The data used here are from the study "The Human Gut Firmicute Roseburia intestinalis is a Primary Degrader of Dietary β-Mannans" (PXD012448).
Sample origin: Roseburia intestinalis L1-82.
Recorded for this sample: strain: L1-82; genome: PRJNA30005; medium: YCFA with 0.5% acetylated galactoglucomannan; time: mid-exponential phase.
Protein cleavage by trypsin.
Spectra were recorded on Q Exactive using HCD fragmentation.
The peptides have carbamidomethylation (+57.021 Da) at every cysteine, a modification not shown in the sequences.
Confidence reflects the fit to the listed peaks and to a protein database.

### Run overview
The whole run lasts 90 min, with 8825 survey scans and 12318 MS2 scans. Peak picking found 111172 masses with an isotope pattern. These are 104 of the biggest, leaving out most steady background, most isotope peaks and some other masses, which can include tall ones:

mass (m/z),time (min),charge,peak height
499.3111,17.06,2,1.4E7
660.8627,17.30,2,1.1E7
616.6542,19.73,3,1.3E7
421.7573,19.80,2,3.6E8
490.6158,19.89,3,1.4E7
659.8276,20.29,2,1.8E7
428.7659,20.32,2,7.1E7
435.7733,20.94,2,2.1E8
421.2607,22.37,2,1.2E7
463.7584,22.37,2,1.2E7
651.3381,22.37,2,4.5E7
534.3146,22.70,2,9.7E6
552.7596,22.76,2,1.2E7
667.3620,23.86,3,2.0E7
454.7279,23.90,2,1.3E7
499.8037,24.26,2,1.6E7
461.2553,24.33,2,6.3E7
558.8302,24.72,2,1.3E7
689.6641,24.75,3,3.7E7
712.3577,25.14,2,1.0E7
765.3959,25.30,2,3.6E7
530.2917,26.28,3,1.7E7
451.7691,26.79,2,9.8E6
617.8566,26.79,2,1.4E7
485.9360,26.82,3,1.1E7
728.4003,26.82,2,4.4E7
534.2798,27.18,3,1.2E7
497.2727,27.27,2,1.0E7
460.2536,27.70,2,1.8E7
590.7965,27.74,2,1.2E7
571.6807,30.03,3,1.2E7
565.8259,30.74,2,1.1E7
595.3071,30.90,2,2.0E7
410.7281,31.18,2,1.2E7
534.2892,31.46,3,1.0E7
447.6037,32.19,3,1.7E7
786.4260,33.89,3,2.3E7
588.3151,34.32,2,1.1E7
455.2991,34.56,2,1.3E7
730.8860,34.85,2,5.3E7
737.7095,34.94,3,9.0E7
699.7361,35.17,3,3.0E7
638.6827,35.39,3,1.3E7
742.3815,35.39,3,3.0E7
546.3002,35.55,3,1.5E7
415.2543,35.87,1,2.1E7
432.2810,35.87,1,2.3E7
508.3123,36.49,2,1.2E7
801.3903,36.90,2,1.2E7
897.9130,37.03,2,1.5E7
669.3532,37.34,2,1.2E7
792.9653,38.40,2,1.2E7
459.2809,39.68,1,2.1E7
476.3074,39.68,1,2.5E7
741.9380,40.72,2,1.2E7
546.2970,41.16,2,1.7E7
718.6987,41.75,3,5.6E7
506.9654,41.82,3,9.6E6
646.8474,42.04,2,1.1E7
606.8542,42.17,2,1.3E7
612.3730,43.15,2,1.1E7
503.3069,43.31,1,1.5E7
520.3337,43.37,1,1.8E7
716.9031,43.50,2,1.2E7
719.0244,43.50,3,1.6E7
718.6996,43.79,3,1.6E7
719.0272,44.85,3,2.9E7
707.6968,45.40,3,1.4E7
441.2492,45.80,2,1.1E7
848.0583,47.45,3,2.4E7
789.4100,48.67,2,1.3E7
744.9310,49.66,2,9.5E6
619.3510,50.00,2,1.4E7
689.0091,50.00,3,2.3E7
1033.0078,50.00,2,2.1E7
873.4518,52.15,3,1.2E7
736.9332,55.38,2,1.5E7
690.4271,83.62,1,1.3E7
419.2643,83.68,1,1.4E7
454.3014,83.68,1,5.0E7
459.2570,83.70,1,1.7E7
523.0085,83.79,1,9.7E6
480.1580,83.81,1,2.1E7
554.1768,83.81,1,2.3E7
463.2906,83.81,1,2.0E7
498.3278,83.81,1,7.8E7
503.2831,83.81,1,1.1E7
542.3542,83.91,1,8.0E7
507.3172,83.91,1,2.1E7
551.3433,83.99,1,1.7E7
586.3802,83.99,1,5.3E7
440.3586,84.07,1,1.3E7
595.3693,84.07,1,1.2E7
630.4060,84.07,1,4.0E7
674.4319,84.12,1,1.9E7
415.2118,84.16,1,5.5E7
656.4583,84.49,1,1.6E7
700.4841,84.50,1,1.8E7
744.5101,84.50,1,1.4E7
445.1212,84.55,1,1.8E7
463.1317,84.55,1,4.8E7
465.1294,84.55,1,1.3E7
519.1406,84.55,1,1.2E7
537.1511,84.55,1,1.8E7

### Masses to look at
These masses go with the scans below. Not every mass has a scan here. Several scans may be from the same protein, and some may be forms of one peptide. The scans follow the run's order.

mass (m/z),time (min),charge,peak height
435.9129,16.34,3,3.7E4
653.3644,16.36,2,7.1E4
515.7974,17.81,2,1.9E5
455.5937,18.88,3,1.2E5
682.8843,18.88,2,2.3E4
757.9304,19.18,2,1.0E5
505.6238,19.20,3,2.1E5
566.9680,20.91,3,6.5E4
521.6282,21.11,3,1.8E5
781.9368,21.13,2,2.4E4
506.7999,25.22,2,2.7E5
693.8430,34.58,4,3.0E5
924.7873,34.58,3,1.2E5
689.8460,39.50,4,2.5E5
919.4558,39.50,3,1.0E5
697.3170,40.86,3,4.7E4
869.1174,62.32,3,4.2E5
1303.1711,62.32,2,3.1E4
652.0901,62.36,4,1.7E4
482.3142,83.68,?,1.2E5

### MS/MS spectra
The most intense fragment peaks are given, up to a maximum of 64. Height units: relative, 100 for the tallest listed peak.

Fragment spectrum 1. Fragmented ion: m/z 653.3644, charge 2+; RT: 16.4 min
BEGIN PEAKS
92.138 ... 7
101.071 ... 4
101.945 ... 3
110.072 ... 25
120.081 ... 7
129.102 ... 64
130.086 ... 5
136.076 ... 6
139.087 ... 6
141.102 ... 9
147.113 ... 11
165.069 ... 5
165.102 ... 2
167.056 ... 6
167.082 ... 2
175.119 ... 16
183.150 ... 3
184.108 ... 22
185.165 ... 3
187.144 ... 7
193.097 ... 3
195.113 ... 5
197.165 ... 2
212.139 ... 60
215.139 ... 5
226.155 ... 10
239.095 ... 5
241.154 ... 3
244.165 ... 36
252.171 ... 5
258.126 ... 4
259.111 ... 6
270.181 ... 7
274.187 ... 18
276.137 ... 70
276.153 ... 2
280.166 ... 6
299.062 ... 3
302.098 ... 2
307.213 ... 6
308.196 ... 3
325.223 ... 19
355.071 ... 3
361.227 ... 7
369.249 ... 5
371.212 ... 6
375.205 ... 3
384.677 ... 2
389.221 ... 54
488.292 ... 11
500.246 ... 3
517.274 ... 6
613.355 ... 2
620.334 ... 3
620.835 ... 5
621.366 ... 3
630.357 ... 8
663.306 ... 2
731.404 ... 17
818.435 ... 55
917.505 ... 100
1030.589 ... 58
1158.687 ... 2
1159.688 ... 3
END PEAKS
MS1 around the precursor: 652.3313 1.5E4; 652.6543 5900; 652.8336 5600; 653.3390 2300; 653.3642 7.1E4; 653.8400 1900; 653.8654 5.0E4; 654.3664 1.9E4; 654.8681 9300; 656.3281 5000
Assignment: M[Oxidation]KIVSTINEVR
Confidence: almost certain, 99%
Competing matches: none in contention
Ions assigned:
y1: 175.119
y2: 274.187
y4: 517.274
y5: 630.357
y6: 731.404
y7: 818.435
y8: 917.505
y9: 1030.589
y10: 1158.687
b2: 276.137
b3: 389.221
b4: 488.292
y4-17: 500.246
b2-64: 212.139
b2-18: 258.126
b2-17: 259.111
b3-64: 325.223
b3-18: 371.212
a3: 361.227
precursor-64^2: 621.366
internal-TI-28: 187.144
internal-TI: 215.139
y10 isotope: 1159.688

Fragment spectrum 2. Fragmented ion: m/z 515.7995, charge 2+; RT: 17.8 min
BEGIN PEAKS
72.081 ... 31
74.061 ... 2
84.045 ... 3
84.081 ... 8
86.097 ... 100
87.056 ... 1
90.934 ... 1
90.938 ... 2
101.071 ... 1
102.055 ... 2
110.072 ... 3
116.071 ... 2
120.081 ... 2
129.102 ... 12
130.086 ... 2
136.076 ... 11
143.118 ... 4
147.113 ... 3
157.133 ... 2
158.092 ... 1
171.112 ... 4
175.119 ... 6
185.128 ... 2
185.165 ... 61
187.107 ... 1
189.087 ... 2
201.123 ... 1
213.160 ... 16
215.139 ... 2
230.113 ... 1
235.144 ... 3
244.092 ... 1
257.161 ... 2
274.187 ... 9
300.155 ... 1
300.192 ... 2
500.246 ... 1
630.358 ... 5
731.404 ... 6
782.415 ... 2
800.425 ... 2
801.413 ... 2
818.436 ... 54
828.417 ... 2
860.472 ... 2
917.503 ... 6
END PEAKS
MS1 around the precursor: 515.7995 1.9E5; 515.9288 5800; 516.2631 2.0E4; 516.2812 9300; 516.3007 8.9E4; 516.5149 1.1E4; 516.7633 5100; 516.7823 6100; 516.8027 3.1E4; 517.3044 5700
Compared with scan 1, the neutral mass is about 275.13 Da lighter. Shared peaks include scan 1's y1, y2, y5, y6, y7 and y8. Moved by the same mass: scan 1's b4 to 213.160 (b2 here).
Assignment: IVSTINEVR
Confidence: almost certain, 99%
Competing matches: none in contention
Ions assigned:
y1: 175.119
y2: 274.187
y5: 630.358
y6: 731.404
y7: 818.436
y8: 917.503
b2: 213.160
b3: 300.192
y1-17: 158.092
y2-17: 257.161
y4-17: 500.246
y7-18: 800.425
y7-17: 801.413
a2: 185.165
internal-VS: 187.107
internal-ST: 189.087
internal-TI: 215.139
internal-NE: 244.092
immonium V: 72.081
immonium T: 74.061
immonium E-18: 84.045
immonium L/I: 86.097
immonium N: 87.056
immonium E: 102.055

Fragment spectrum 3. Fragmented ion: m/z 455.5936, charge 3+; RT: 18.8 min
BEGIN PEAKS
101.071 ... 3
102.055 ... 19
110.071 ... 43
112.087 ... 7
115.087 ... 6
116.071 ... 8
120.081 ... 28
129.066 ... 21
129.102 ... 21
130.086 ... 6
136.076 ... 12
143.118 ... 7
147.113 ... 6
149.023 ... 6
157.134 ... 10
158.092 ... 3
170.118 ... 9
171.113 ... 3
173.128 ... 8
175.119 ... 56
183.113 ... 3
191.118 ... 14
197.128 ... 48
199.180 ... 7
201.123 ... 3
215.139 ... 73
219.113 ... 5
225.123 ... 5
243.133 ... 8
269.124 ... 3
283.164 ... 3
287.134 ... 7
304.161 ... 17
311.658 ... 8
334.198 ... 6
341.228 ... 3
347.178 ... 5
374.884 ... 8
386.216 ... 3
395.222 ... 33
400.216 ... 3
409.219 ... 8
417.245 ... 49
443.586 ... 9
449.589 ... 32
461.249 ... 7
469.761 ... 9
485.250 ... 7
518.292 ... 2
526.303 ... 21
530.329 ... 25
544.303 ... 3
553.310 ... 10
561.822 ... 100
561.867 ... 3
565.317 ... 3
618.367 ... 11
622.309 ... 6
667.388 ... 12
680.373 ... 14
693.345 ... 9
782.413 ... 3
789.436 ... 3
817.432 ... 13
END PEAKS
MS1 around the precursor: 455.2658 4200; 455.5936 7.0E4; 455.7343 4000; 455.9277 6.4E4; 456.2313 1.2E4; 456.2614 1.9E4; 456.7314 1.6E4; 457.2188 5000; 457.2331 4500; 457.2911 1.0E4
Assignment: EIALRDHLIER
Confidence: almost certain, 99%
Competing matches: none in contention
Ions assigned:
y1: 175.119
y2: 304.161
y3: 417.245
y4: 530.329
y5: 667.388
y5^2: 334.198
y6: 782.413
y7^2: 469.761
y8^2: 526.303
y9^2: 561.822
y9^3: 374.884
y10^2: 618.367
b2: 243.133
y1-17: 158.092
y2-17: 287.134
y3-17: 400.216
y7-17^2: 461.249
y9-17^2: 553.310
b2-18: 225.123
b6-18: 680.373
b7-18: 817.432
b7-18^2: 409.219
a1: 102.055
a2: 215.139
precursor-18^3: 449.589
internal-ALR: 341.228
immonium H: 110.071
immonium R-17: 112.087

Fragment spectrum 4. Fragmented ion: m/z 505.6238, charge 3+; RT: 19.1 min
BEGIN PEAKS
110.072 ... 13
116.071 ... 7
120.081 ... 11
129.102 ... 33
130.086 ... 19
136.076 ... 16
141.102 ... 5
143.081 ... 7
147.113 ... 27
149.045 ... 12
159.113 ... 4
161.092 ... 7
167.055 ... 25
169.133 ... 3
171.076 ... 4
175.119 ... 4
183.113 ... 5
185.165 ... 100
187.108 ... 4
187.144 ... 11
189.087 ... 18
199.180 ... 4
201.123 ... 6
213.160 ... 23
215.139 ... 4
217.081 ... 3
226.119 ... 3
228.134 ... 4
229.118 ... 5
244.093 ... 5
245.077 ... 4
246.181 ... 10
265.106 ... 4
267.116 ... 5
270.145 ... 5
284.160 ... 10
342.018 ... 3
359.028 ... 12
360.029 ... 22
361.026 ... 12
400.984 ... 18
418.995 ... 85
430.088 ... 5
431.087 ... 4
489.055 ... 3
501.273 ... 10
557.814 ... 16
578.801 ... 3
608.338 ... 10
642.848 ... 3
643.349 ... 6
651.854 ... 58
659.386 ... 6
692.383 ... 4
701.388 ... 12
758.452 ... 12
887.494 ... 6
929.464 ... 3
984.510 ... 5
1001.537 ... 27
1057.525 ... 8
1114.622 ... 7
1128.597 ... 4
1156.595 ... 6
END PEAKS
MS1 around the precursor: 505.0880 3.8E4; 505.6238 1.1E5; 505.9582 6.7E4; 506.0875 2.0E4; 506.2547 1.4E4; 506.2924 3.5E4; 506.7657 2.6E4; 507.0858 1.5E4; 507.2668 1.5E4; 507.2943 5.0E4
Against scan 2, the neutral mass is about 484.27 Da heavier. Recurring here: scan 2's b2. Shifted by that mass: that scan's y1 to 659.386 (y5 here), y2 to 758.452 (y6 here), y5 to 1114.622 (y9 here).
Assignment: IVSTINEVREQVK
Confidence: almost certain, 99%
Competing matches: none in contention
Ions assigned:
y1: 147.113
y2: 246.181
y5: 659.386
y6: 758.452
y7: 887.494
y8: 1001.537
y8^2: 501.273
y9: 1114.622
y9^2: 557.814
y10^2: 608.338
y11^2: 651.854
y12^2: 701.388
b2: 213.160
y1-18: 129.102
y1-17: 130.086
y8-17: 984.510
y11-18^2: 642.848
y12-18^2: 692.383
a2: 185.165
internal-VS-28: 159.113
internal-ST-28: 161.092
internal-ST-18: 171.076
internal-VS: 187.108
internal-TI-28: 187.144
internal-ST: 189.087
internal-EV-28: 201.123
internal-TI: 215.139
internal-IN: 228.134
internal-EV: 229.118
internal-NE: 244.093

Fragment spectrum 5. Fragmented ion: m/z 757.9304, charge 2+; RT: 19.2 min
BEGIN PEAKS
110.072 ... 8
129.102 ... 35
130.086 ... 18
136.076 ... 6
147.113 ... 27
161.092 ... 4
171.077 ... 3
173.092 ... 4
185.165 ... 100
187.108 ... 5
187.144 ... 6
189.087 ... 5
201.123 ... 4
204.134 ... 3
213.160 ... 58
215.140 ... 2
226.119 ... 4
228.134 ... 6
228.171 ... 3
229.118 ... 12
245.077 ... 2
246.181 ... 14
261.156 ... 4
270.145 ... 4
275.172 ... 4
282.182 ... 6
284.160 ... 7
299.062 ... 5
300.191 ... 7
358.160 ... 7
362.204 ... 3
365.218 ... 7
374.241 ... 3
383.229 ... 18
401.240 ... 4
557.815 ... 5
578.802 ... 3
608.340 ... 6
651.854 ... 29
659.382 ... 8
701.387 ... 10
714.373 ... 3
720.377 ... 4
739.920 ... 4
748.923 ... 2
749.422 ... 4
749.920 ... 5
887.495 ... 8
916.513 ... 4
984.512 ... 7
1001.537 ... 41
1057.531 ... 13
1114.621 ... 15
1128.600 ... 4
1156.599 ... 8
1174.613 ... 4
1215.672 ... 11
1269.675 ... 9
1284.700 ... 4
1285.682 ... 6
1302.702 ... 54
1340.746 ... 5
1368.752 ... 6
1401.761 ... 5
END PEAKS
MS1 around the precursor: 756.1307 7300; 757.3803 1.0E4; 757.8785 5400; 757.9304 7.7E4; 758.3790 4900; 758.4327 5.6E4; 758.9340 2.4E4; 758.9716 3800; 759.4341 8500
Same neutral mass as scan 4, in a different charge state and at about the same time. The peaks in common include scan 4's y5, y7, y8, y9, y9^2, y10^2, y11^2 and y12^2.
Assignment: IVSTINEVREQVK
Confidence: almost certain, 99%
Competing matches: none in contention
Ions assigned:
y1: 147.113
y2: 246.181
y3: 374.241
y5: 659.382
y7: 887.495
y8: 1001.537
y9: 1114.621
y9^2: 557.815
y10: 1215.672
y10^2: 608.340
y11: 1302.702
y11^2: 651.854
y12: 1401.761
y12^2: 701.387
b2: 213.160
b3: 300.191
b4: 401.240
b11: 1269.675
b12: 1368.752
y1-18: 129.102
y1-17: 130.086
y2-18: 228.171
y8-17: 984.512
y11-18: 1284.700
y11-17: 1285.682
b3-18: 282.182
b4-18: 383.229
a2: 185.165
a12: 1340.746
precursor-18^2: 748.923
precursor-17^2: 749.422
internal-ST-28: 161.092
internal-ST-18: 171.077
internal-VS: 187.108
internal-TI-28: 187.144
internal-ST: 189.087
internal-EV-28: 201.123
internal-TI: 215.140
internal-IN: 228.134
internal-EV: 229.118
precursor-17^2 isotope: 749.920

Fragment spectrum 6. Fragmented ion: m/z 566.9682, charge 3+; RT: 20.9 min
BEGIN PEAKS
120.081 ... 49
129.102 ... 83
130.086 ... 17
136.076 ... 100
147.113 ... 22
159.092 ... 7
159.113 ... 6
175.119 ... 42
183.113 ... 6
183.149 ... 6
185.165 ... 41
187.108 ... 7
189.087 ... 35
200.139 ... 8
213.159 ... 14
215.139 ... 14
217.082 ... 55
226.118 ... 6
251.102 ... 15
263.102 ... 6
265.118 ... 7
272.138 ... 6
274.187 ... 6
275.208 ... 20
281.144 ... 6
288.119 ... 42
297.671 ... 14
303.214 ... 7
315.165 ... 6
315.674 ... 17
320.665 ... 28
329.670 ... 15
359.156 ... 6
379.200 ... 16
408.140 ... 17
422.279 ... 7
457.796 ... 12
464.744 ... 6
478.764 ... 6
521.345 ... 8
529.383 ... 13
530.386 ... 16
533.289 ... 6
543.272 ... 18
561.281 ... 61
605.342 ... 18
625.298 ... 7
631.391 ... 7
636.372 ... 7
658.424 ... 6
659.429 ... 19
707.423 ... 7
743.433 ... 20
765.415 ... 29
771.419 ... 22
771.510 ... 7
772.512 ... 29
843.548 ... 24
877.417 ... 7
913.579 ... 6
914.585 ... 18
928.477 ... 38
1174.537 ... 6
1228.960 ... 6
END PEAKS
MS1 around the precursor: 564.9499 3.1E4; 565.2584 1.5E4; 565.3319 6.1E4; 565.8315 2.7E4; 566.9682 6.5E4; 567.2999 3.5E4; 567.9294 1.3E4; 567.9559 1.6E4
Assignment: LRGM[Oxidation]SPLYEDFVKK
Confidence: almost certain, 99%
Competing matches: none in contention
Ions assigned:
y1: 147.113
y2: 275.208
y4: 521.345
y5: 636.372
y6: 765.415
y7: 928.477
y7^2: 464.744
b5: 561.281
b5^2: 281.144
b6^2: 329.670
b7: 771.419
y1-18: 129.102
y1-17: 130.086
b5-18: 543.272
b5-18^2: 272.138
b6-18^2: 320.665
b7-64: 707.423
a5: 533.289
internal-YED: 408.140
immonium F: 120.081
immonium Y: 136.076

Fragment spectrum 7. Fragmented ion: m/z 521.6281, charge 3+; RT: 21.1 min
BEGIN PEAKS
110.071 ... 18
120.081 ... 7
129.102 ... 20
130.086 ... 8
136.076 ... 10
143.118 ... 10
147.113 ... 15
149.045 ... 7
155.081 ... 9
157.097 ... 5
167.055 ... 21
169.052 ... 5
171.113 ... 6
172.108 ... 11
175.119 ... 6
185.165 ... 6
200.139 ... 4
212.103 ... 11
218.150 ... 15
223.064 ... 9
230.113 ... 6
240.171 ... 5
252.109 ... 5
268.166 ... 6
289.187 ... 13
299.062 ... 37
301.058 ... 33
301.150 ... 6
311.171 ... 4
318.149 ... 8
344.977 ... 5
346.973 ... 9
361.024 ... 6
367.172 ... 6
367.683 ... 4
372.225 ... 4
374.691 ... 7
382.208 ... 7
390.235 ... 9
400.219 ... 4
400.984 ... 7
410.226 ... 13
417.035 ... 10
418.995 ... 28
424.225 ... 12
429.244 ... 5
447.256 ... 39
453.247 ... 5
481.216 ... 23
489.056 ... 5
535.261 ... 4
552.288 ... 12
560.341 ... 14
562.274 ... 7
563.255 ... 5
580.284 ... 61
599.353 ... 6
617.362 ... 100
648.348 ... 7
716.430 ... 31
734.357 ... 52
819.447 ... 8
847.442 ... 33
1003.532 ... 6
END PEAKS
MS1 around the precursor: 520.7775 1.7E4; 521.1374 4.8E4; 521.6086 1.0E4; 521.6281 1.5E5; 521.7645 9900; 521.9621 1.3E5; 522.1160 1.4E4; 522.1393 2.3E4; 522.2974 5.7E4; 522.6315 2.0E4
Assignment: AGTHNVPGIVGIGTAAK
Confidence: almost certain, 99%
Competing matches: none in contention
Ions assigned:
y1: 147.113
y2: 218.150
y3: 289.187
y4: 390.235
y5: 447.256
y6: 560.341
y7: 617.362
y8: 716.430
b3: 230.113
b4: 367.172
b5: 481.216
b6: 580.284
b8: 734.357
b8^2: 367.683
b9: 847.442
b9^2: 424.225
b11: 1003.532
y1-18: 129.102
y1-17: 130.086
y2-18: 200.139
y4-18: 372.225
y5-18: 429.244
y7-18: 599.353
b3-18: 212.103
b6-18: 562.274
b6-17: 563.255
a6: 552.288
a9: 819.447
internal-GI-28: 143.118
internal-PG: 155.081
internal-VG: 157.097
internal-GI: 171.113
internal-HN: 252.109
internal-PGI: 268.166
internal-GTAA: 301.150
internal-NVP: 311.171
immonium H: 110.071

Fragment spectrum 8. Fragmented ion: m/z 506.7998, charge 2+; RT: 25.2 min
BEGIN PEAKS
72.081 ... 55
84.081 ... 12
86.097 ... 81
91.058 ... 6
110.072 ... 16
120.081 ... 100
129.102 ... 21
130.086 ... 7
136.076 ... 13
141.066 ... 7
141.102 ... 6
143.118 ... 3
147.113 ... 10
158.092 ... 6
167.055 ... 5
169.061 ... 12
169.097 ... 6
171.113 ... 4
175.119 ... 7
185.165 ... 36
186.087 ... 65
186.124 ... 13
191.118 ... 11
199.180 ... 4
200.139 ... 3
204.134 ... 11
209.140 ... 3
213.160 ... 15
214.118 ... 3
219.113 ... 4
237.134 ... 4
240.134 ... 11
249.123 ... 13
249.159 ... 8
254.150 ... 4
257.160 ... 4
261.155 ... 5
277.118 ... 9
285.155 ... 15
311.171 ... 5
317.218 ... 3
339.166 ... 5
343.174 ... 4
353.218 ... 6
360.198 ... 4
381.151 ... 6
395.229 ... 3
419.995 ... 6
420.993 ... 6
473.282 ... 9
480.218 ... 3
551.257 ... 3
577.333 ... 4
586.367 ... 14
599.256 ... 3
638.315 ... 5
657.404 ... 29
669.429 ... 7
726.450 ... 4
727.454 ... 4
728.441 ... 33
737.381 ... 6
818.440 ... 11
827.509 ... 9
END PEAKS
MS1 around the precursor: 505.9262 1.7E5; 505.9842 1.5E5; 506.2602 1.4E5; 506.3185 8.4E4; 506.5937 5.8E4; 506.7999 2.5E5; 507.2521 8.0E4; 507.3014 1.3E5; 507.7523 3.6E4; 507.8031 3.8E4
Assignment: ANVAALINAR
Confidence: almost certain, 99%
Competing matches: none in contention
Ions assigned:
y1: 175.119
y3: 360.198
y4: 473.282
y5: 586.367
y6: 657.404
y7: 728.441
y8: 827.509
b2: 186.087
b3: 285.155
y3-17: 343.174
b2-17: 169.061
b4-17: 339.166
a2: 158.092
a3: 257.160
internal-VA-28: 143.118
internal-VA: 171.113
internal-NV-28: 186.124
internal-NV: 214.118
immonium V: 72.081
immonium L/I: 86.097

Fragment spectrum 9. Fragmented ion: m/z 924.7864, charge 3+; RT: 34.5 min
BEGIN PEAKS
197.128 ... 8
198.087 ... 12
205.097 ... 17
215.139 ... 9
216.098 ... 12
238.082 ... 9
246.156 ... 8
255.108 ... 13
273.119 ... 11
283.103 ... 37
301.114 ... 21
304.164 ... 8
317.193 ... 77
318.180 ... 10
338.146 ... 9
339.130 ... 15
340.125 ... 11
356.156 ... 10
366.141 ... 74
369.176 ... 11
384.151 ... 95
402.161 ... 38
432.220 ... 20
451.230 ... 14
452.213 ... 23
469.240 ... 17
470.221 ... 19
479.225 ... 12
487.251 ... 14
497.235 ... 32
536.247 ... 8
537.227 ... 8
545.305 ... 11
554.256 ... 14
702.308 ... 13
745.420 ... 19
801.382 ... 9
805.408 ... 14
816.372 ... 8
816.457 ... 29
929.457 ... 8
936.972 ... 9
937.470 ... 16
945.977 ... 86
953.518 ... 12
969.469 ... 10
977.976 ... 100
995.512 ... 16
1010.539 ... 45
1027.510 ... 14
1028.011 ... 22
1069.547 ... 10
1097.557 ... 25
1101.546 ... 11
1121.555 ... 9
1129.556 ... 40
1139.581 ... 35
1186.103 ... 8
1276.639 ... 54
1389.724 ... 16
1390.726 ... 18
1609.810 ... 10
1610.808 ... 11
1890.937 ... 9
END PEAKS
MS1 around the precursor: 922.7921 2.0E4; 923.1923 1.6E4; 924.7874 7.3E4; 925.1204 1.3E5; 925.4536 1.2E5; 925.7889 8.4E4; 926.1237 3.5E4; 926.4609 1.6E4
Assignment: EGNTIGFVPTM[Oxidation]GYLHEGHASLIDAAR
Confidence: almost certain, 99%
Competing matches: none in contention
Ions assigned:
y2: 246.156
y3: 317.193
y4: 432.220
y5: 545.305
y7: 745.420
y8: 816.457
y9: 953.518
y10: 1010.539
y11: 1139.581
y12: 1276.639
y13: 1389.724
y15: 1609.810
y15^2: 805.408
y17^2: 929.457
y18^2: 977.976
y19^2: 1027.510
y21^2: 1129.556
y22^2: 1186.103
b3: 301.114
b4: 402.161
y18-64: 1890.937
y18-64^2: 945.977
y18-17^2: 969.469
y19-64^2: 995.512
y21-64^2: 1097.557
b3-18: 283.103
b4-18: 384.151
b5-18: 497.235
b6-18: 554.256
b7-17: 702.308
b8-17: 801.382
a3: 273.119
internal-VP: 197.128
internal-NT-18: 198.087
internal-GF: 205.097
internal-TI: 215.139
internal-NT: 216.098
internal-GFV: 304.164
internal-IGF: 318.180
y19^2 isotope: 1028.011
y13 isotope: 1390.726
y15 isotope: 1610.808

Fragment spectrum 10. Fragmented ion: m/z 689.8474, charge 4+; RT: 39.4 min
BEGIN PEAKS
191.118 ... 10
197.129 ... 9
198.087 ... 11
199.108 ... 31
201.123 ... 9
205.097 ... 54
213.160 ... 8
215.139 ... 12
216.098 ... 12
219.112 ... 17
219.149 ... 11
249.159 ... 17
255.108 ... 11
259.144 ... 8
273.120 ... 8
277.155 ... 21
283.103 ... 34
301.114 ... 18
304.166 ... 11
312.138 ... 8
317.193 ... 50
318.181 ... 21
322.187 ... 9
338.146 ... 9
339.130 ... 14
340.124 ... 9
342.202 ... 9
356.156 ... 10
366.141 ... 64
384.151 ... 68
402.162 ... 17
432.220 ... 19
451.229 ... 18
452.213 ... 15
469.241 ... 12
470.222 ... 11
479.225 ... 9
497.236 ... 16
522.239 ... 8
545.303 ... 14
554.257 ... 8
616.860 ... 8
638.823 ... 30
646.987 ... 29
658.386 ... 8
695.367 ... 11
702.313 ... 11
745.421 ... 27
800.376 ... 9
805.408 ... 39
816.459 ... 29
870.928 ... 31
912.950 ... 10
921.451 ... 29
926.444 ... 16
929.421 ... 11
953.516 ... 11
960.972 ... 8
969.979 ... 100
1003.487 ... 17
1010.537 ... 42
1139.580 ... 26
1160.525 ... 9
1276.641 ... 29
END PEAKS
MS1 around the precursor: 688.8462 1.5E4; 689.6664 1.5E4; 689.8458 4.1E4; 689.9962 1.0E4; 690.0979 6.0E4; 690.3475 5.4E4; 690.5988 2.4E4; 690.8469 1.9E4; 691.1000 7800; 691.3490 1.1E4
Relative to scan 9, the neutral mass is about 15.98 Da lighter. Shared peaks include scan 9's y5, y7, y8, y9, y10, y11, y12 and y15^2. Shifted by that mass, divided by the ion's charge: scan 9's y17^2 to 921.451, y18^2 to 969.979.
Assignment: EGNTIGFVPTMGYLHEGHASLIDAAR
Confidence: almost certain, 99%
Competing matches: none in contention
Ions assigned:
y3: 317.193
y4: 432.220
y5: 545.303
y6: 658.386
y7: 745.421
y8: 816.459
y9: 953.516
y10: 1010.537
y11: 1139.580
y12: 1276.641
y12^2: 638.823
y13^2: 695.367
y15^2: 805.408
y16^2: 870.928
y17^2: 921.451
y18^2: 969.979
y18^3: 646.987
b3: 301.114
b4: 402.162
y18-18^2: 960.972
b3-18: 283.103
b4-18: 384.151
b5-18: 497.236
b6-18: 554.257
b7-17: 702.313
a3: 273.120
internal-VP: 197.129
internal-NT-18: 198.087
internal-PT: 199.108
internal-SL: 201.123
internal-GF: 205.097
internal-TI: 215.139
internal-NT: 216.098
internal-YL-28: 249.159
internal-YL: 277.155
internal-GFV: 304.166
internal-IGF: 318.181
internal-LID: 342.202

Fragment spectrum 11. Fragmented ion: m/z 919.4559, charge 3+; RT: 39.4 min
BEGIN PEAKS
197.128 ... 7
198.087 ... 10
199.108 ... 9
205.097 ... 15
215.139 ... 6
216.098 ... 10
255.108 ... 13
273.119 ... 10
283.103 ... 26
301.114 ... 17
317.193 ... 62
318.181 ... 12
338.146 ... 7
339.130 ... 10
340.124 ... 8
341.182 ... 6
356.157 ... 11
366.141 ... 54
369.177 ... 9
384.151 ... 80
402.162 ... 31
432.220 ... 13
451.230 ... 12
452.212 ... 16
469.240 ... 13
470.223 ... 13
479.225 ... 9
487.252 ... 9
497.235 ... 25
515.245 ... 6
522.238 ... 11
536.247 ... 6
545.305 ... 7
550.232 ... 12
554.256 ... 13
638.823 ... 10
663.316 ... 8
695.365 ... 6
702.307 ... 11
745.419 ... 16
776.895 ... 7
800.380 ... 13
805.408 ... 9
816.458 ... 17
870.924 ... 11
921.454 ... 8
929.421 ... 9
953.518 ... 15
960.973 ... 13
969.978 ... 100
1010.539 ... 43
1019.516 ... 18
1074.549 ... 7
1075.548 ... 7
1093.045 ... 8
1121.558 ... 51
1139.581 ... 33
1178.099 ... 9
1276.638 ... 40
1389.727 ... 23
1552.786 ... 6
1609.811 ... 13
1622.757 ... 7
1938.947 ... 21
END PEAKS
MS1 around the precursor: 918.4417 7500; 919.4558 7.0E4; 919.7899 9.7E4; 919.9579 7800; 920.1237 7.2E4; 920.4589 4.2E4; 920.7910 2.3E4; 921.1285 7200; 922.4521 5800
The same neutral mass as scan 10, at another charge and at about the same time. Shared peaks include scan 10's y11, y12, y12^2, y13^2, y15^2, y16^2, y17^2 and y18^2.
Assignment: EGNTIGFVPTMGYLHEGHASLIDAAR
Confidence: almost certain, 99%
Competing matches: none in contention
Ions assigned:
y3: 317.193
y4: 432.220
y5: 545.305
y7: 745.419
y8: 816.458
y9: 953.518
y10: 1010.539
y11: 1139.581
y12: 1276.638
y12^2: 638.823
y13: 1389.727
y13^2: 695.365
y14: 1552.786
y14^2: 776.895
y15: 1609.811
y15^2: 805.408
y16^2: 870.924
y17^2: 921.454
y18: 1938.947
y18^2: 969.978
y19^2: 1019.516
y20^2: 1093.045
y21^2: 1121.558
y22^2: 1178.099
b3: 301.114
b4: 402.162
b5: 515.245
y18-18^2: 960.973
b3-18: 283.103
b4-18: 384.151
b5-18: 497.235
b6-18: 554.256
b7-17: 702.307
a3: 273.119
a5: 487.252
internal-VP: 197.128
internal-NT-18: 198.087
internal-PT: 199.108
internal-GF: 205.097
internal-TI: 215.139
internal-NT: 216.098
internal-IGF: 318.181
internal-PTMGY: 550.232
internal-PTMGYL: 663.316

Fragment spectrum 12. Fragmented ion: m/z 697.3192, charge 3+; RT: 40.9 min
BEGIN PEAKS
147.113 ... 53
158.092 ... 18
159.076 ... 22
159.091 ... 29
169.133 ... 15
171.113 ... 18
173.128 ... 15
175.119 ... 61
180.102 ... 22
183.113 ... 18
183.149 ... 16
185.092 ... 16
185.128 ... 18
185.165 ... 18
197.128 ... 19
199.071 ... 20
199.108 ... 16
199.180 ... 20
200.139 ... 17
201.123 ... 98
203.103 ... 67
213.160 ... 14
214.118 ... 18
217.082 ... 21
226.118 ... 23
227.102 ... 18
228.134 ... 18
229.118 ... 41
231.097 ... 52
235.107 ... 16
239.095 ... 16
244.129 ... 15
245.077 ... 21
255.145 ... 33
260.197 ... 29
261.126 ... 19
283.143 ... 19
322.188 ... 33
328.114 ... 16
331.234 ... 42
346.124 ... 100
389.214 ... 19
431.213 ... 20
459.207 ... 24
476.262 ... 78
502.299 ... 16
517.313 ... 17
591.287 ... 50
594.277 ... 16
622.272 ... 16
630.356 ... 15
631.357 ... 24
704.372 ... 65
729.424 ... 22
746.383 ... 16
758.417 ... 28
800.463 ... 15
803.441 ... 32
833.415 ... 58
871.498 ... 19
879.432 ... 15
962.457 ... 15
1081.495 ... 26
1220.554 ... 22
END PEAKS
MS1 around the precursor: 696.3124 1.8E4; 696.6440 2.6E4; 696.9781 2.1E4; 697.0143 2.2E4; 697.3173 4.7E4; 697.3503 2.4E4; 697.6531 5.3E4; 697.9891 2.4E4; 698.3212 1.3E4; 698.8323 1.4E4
Assignment: TEDIYFTGGGSESDNWALK
Confidence: almost certain, 99%
Competing matches: none in contention
Ions assigned:
y1: 147.113
y2: 260.197
y3: 331.234
y4: 517.313
y5: 631.357
y6: 746.383
y7: 833.415
y8: 962.457
y12: 1220.554
b2: 231.097
b3: 346.124
b4: 459.207
b5: 622.272
b3-18: 328.114
a2: 203.103
a4: 431.213
a5: 594.277
immonium W: 159.091

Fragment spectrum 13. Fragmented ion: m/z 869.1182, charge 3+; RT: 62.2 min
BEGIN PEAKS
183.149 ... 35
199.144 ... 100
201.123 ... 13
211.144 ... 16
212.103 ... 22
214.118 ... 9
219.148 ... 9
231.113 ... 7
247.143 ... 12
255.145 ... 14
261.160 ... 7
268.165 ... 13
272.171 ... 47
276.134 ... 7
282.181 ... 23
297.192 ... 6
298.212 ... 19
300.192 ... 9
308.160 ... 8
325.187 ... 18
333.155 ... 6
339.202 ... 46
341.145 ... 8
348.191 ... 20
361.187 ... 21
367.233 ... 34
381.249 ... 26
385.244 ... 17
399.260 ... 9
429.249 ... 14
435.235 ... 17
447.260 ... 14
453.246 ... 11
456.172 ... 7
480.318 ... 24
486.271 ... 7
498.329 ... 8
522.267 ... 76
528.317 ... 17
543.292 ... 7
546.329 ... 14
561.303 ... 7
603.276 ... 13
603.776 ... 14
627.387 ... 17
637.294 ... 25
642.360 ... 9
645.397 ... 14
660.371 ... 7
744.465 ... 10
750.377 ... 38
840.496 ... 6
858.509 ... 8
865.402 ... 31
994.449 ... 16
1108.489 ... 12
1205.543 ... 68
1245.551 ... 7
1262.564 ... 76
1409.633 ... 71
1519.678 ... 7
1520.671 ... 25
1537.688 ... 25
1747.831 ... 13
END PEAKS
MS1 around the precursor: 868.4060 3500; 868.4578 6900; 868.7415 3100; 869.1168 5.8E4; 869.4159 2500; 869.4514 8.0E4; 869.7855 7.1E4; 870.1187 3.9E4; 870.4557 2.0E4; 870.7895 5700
Assignment: VVVSIFVNPIQFGPNEDLDSYPR
Confidence: almost certain, 99%
Competing matches: none in contention
Ions assigned:
y2: 272.171
y3: 435.235
y4: 522.267
y5: 637.294
y6: 750.377
y7: 865.402
y8: 994.449
y9: 1108.489
y10: 1205.543
y10^2: 603.276
y11: 1262.564
y12: 1409.633
y13: 1537.688
y15: 1747.831
b2: 199.144
b3: 298.212
b4: 385.244
b5: 498.329
b6: 645.397
b7: 744.465
b8: 858.509
y2-17: 255.145
y13-18: 1519.678
y13-17: 1520.671
b4-18: 367.233
b5-18: 480.318
b6-18: 627.387
b8-18: 840.496
internal-PI-28: 183.149
internal-SI: 201.123
internal-PI: 211.144
internal-NP: 212.103
internal-VN: 214.118
internal-FV-28: 219.148
internal-FV: 247.143
internal-IF: 261.160
internal-QF: 276.134
internal-VSI-18: 282.181
internal-VSI: 300.192
internal-NPI: 325.187
internal-QFG: 333.155
internal-PIQ: 339.202
internal-PNE: 341.145
internal-SIF: 348.191
internal-FVN: 361.187
internal-VVSI: 399.260
internal-VSIF: 447.260
internal-NPIQ: 453.246
internal-PNED: 456.172
internal-PIQF: 486.271
internal-PIQFG: 543.292
y10^2 isotope: 603.776

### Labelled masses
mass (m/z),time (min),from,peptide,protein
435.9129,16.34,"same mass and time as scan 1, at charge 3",M[Oxidation]KIVSTINEVR,panC
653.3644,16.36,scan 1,M[Oxidation]KIVSTINEVR,panC
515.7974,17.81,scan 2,IVSTINEVR,panC
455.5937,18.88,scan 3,EIALRDHLIER,Cysteine desulfurase IscS (A0AAQ2Z4Q4)
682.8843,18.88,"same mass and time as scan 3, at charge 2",EIALRDHLIER,Cysteine desulfurase IscS (A0AAQ2Z4Q4)
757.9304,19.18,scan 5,IVSTINEVREQVK,panC
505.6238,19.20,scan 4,IVSTINEVREQVK,panC
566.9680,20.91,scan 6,LRGM[Oxidation]SPLYEDFVKK,Cysteine desulfurase IscS (A0AAQ2Z4Q4)
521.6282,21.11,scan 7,AGTHNVPGIVGIGTAAK,Cysteine desulfurase IscS (A0AAQ2Z4Q4)
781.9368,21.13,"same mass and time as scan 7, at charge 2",AGTHNVPGIVGIGTAAK,Cysteine desulfurase IscS (A0AAQ2Z4Q4)
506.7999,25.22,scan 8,ANVAALINAR,Cysteine desulfurase IscS (A0AAQ2Z4Q4)
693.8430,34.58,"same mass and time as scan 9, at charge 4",EGNTIGFVPTM[Oxidation]GYLHEGHASLIDAAR,panC
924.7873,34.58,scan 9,EGNTIGFVPTM[Oxidation]GYLHEGHASLIDAAR,panC
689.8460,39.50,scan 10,EGNTIGFVPTMGYLHEGHASLIDAAR,panC
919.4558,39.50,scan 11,EGNTIGFVPTMGYLHEGHASLIDAAR,panC
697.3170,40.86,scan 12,TEDIYFTGGGSESDNWALK,Cysteine desulfurase IscS (A0AAQ2Z4Q4)
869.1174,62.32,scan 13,VVVSIFVNPIQFGPNEDLDSYPR,panC
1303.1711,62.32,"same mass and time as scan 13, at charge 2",VVVSIFVNPIQFGPNEDLDSYPR,panC
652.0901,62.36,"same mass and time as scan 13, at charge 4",VVVSIFVNPIQFGPNEDLDSYPR,panC
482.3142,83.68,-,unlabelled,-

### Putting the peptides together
- Scans 1, 2, 4, 5, 9, 10, 11 and 13: 5 peptides of Pantothenate synthetase (panC, C7GCJ0). These scans cover residues 1-15, 20-45 and 51-73 of its 281 residues.
- Scans 3, 6, 7, 8 and 12: 5 peptides of Cysteine desulfurase IscS (iscS_1, A0AAQ2Z4Q4). These scans cover residues 53-81, 236-252, 265-275 and 378-391 of its 394 residues.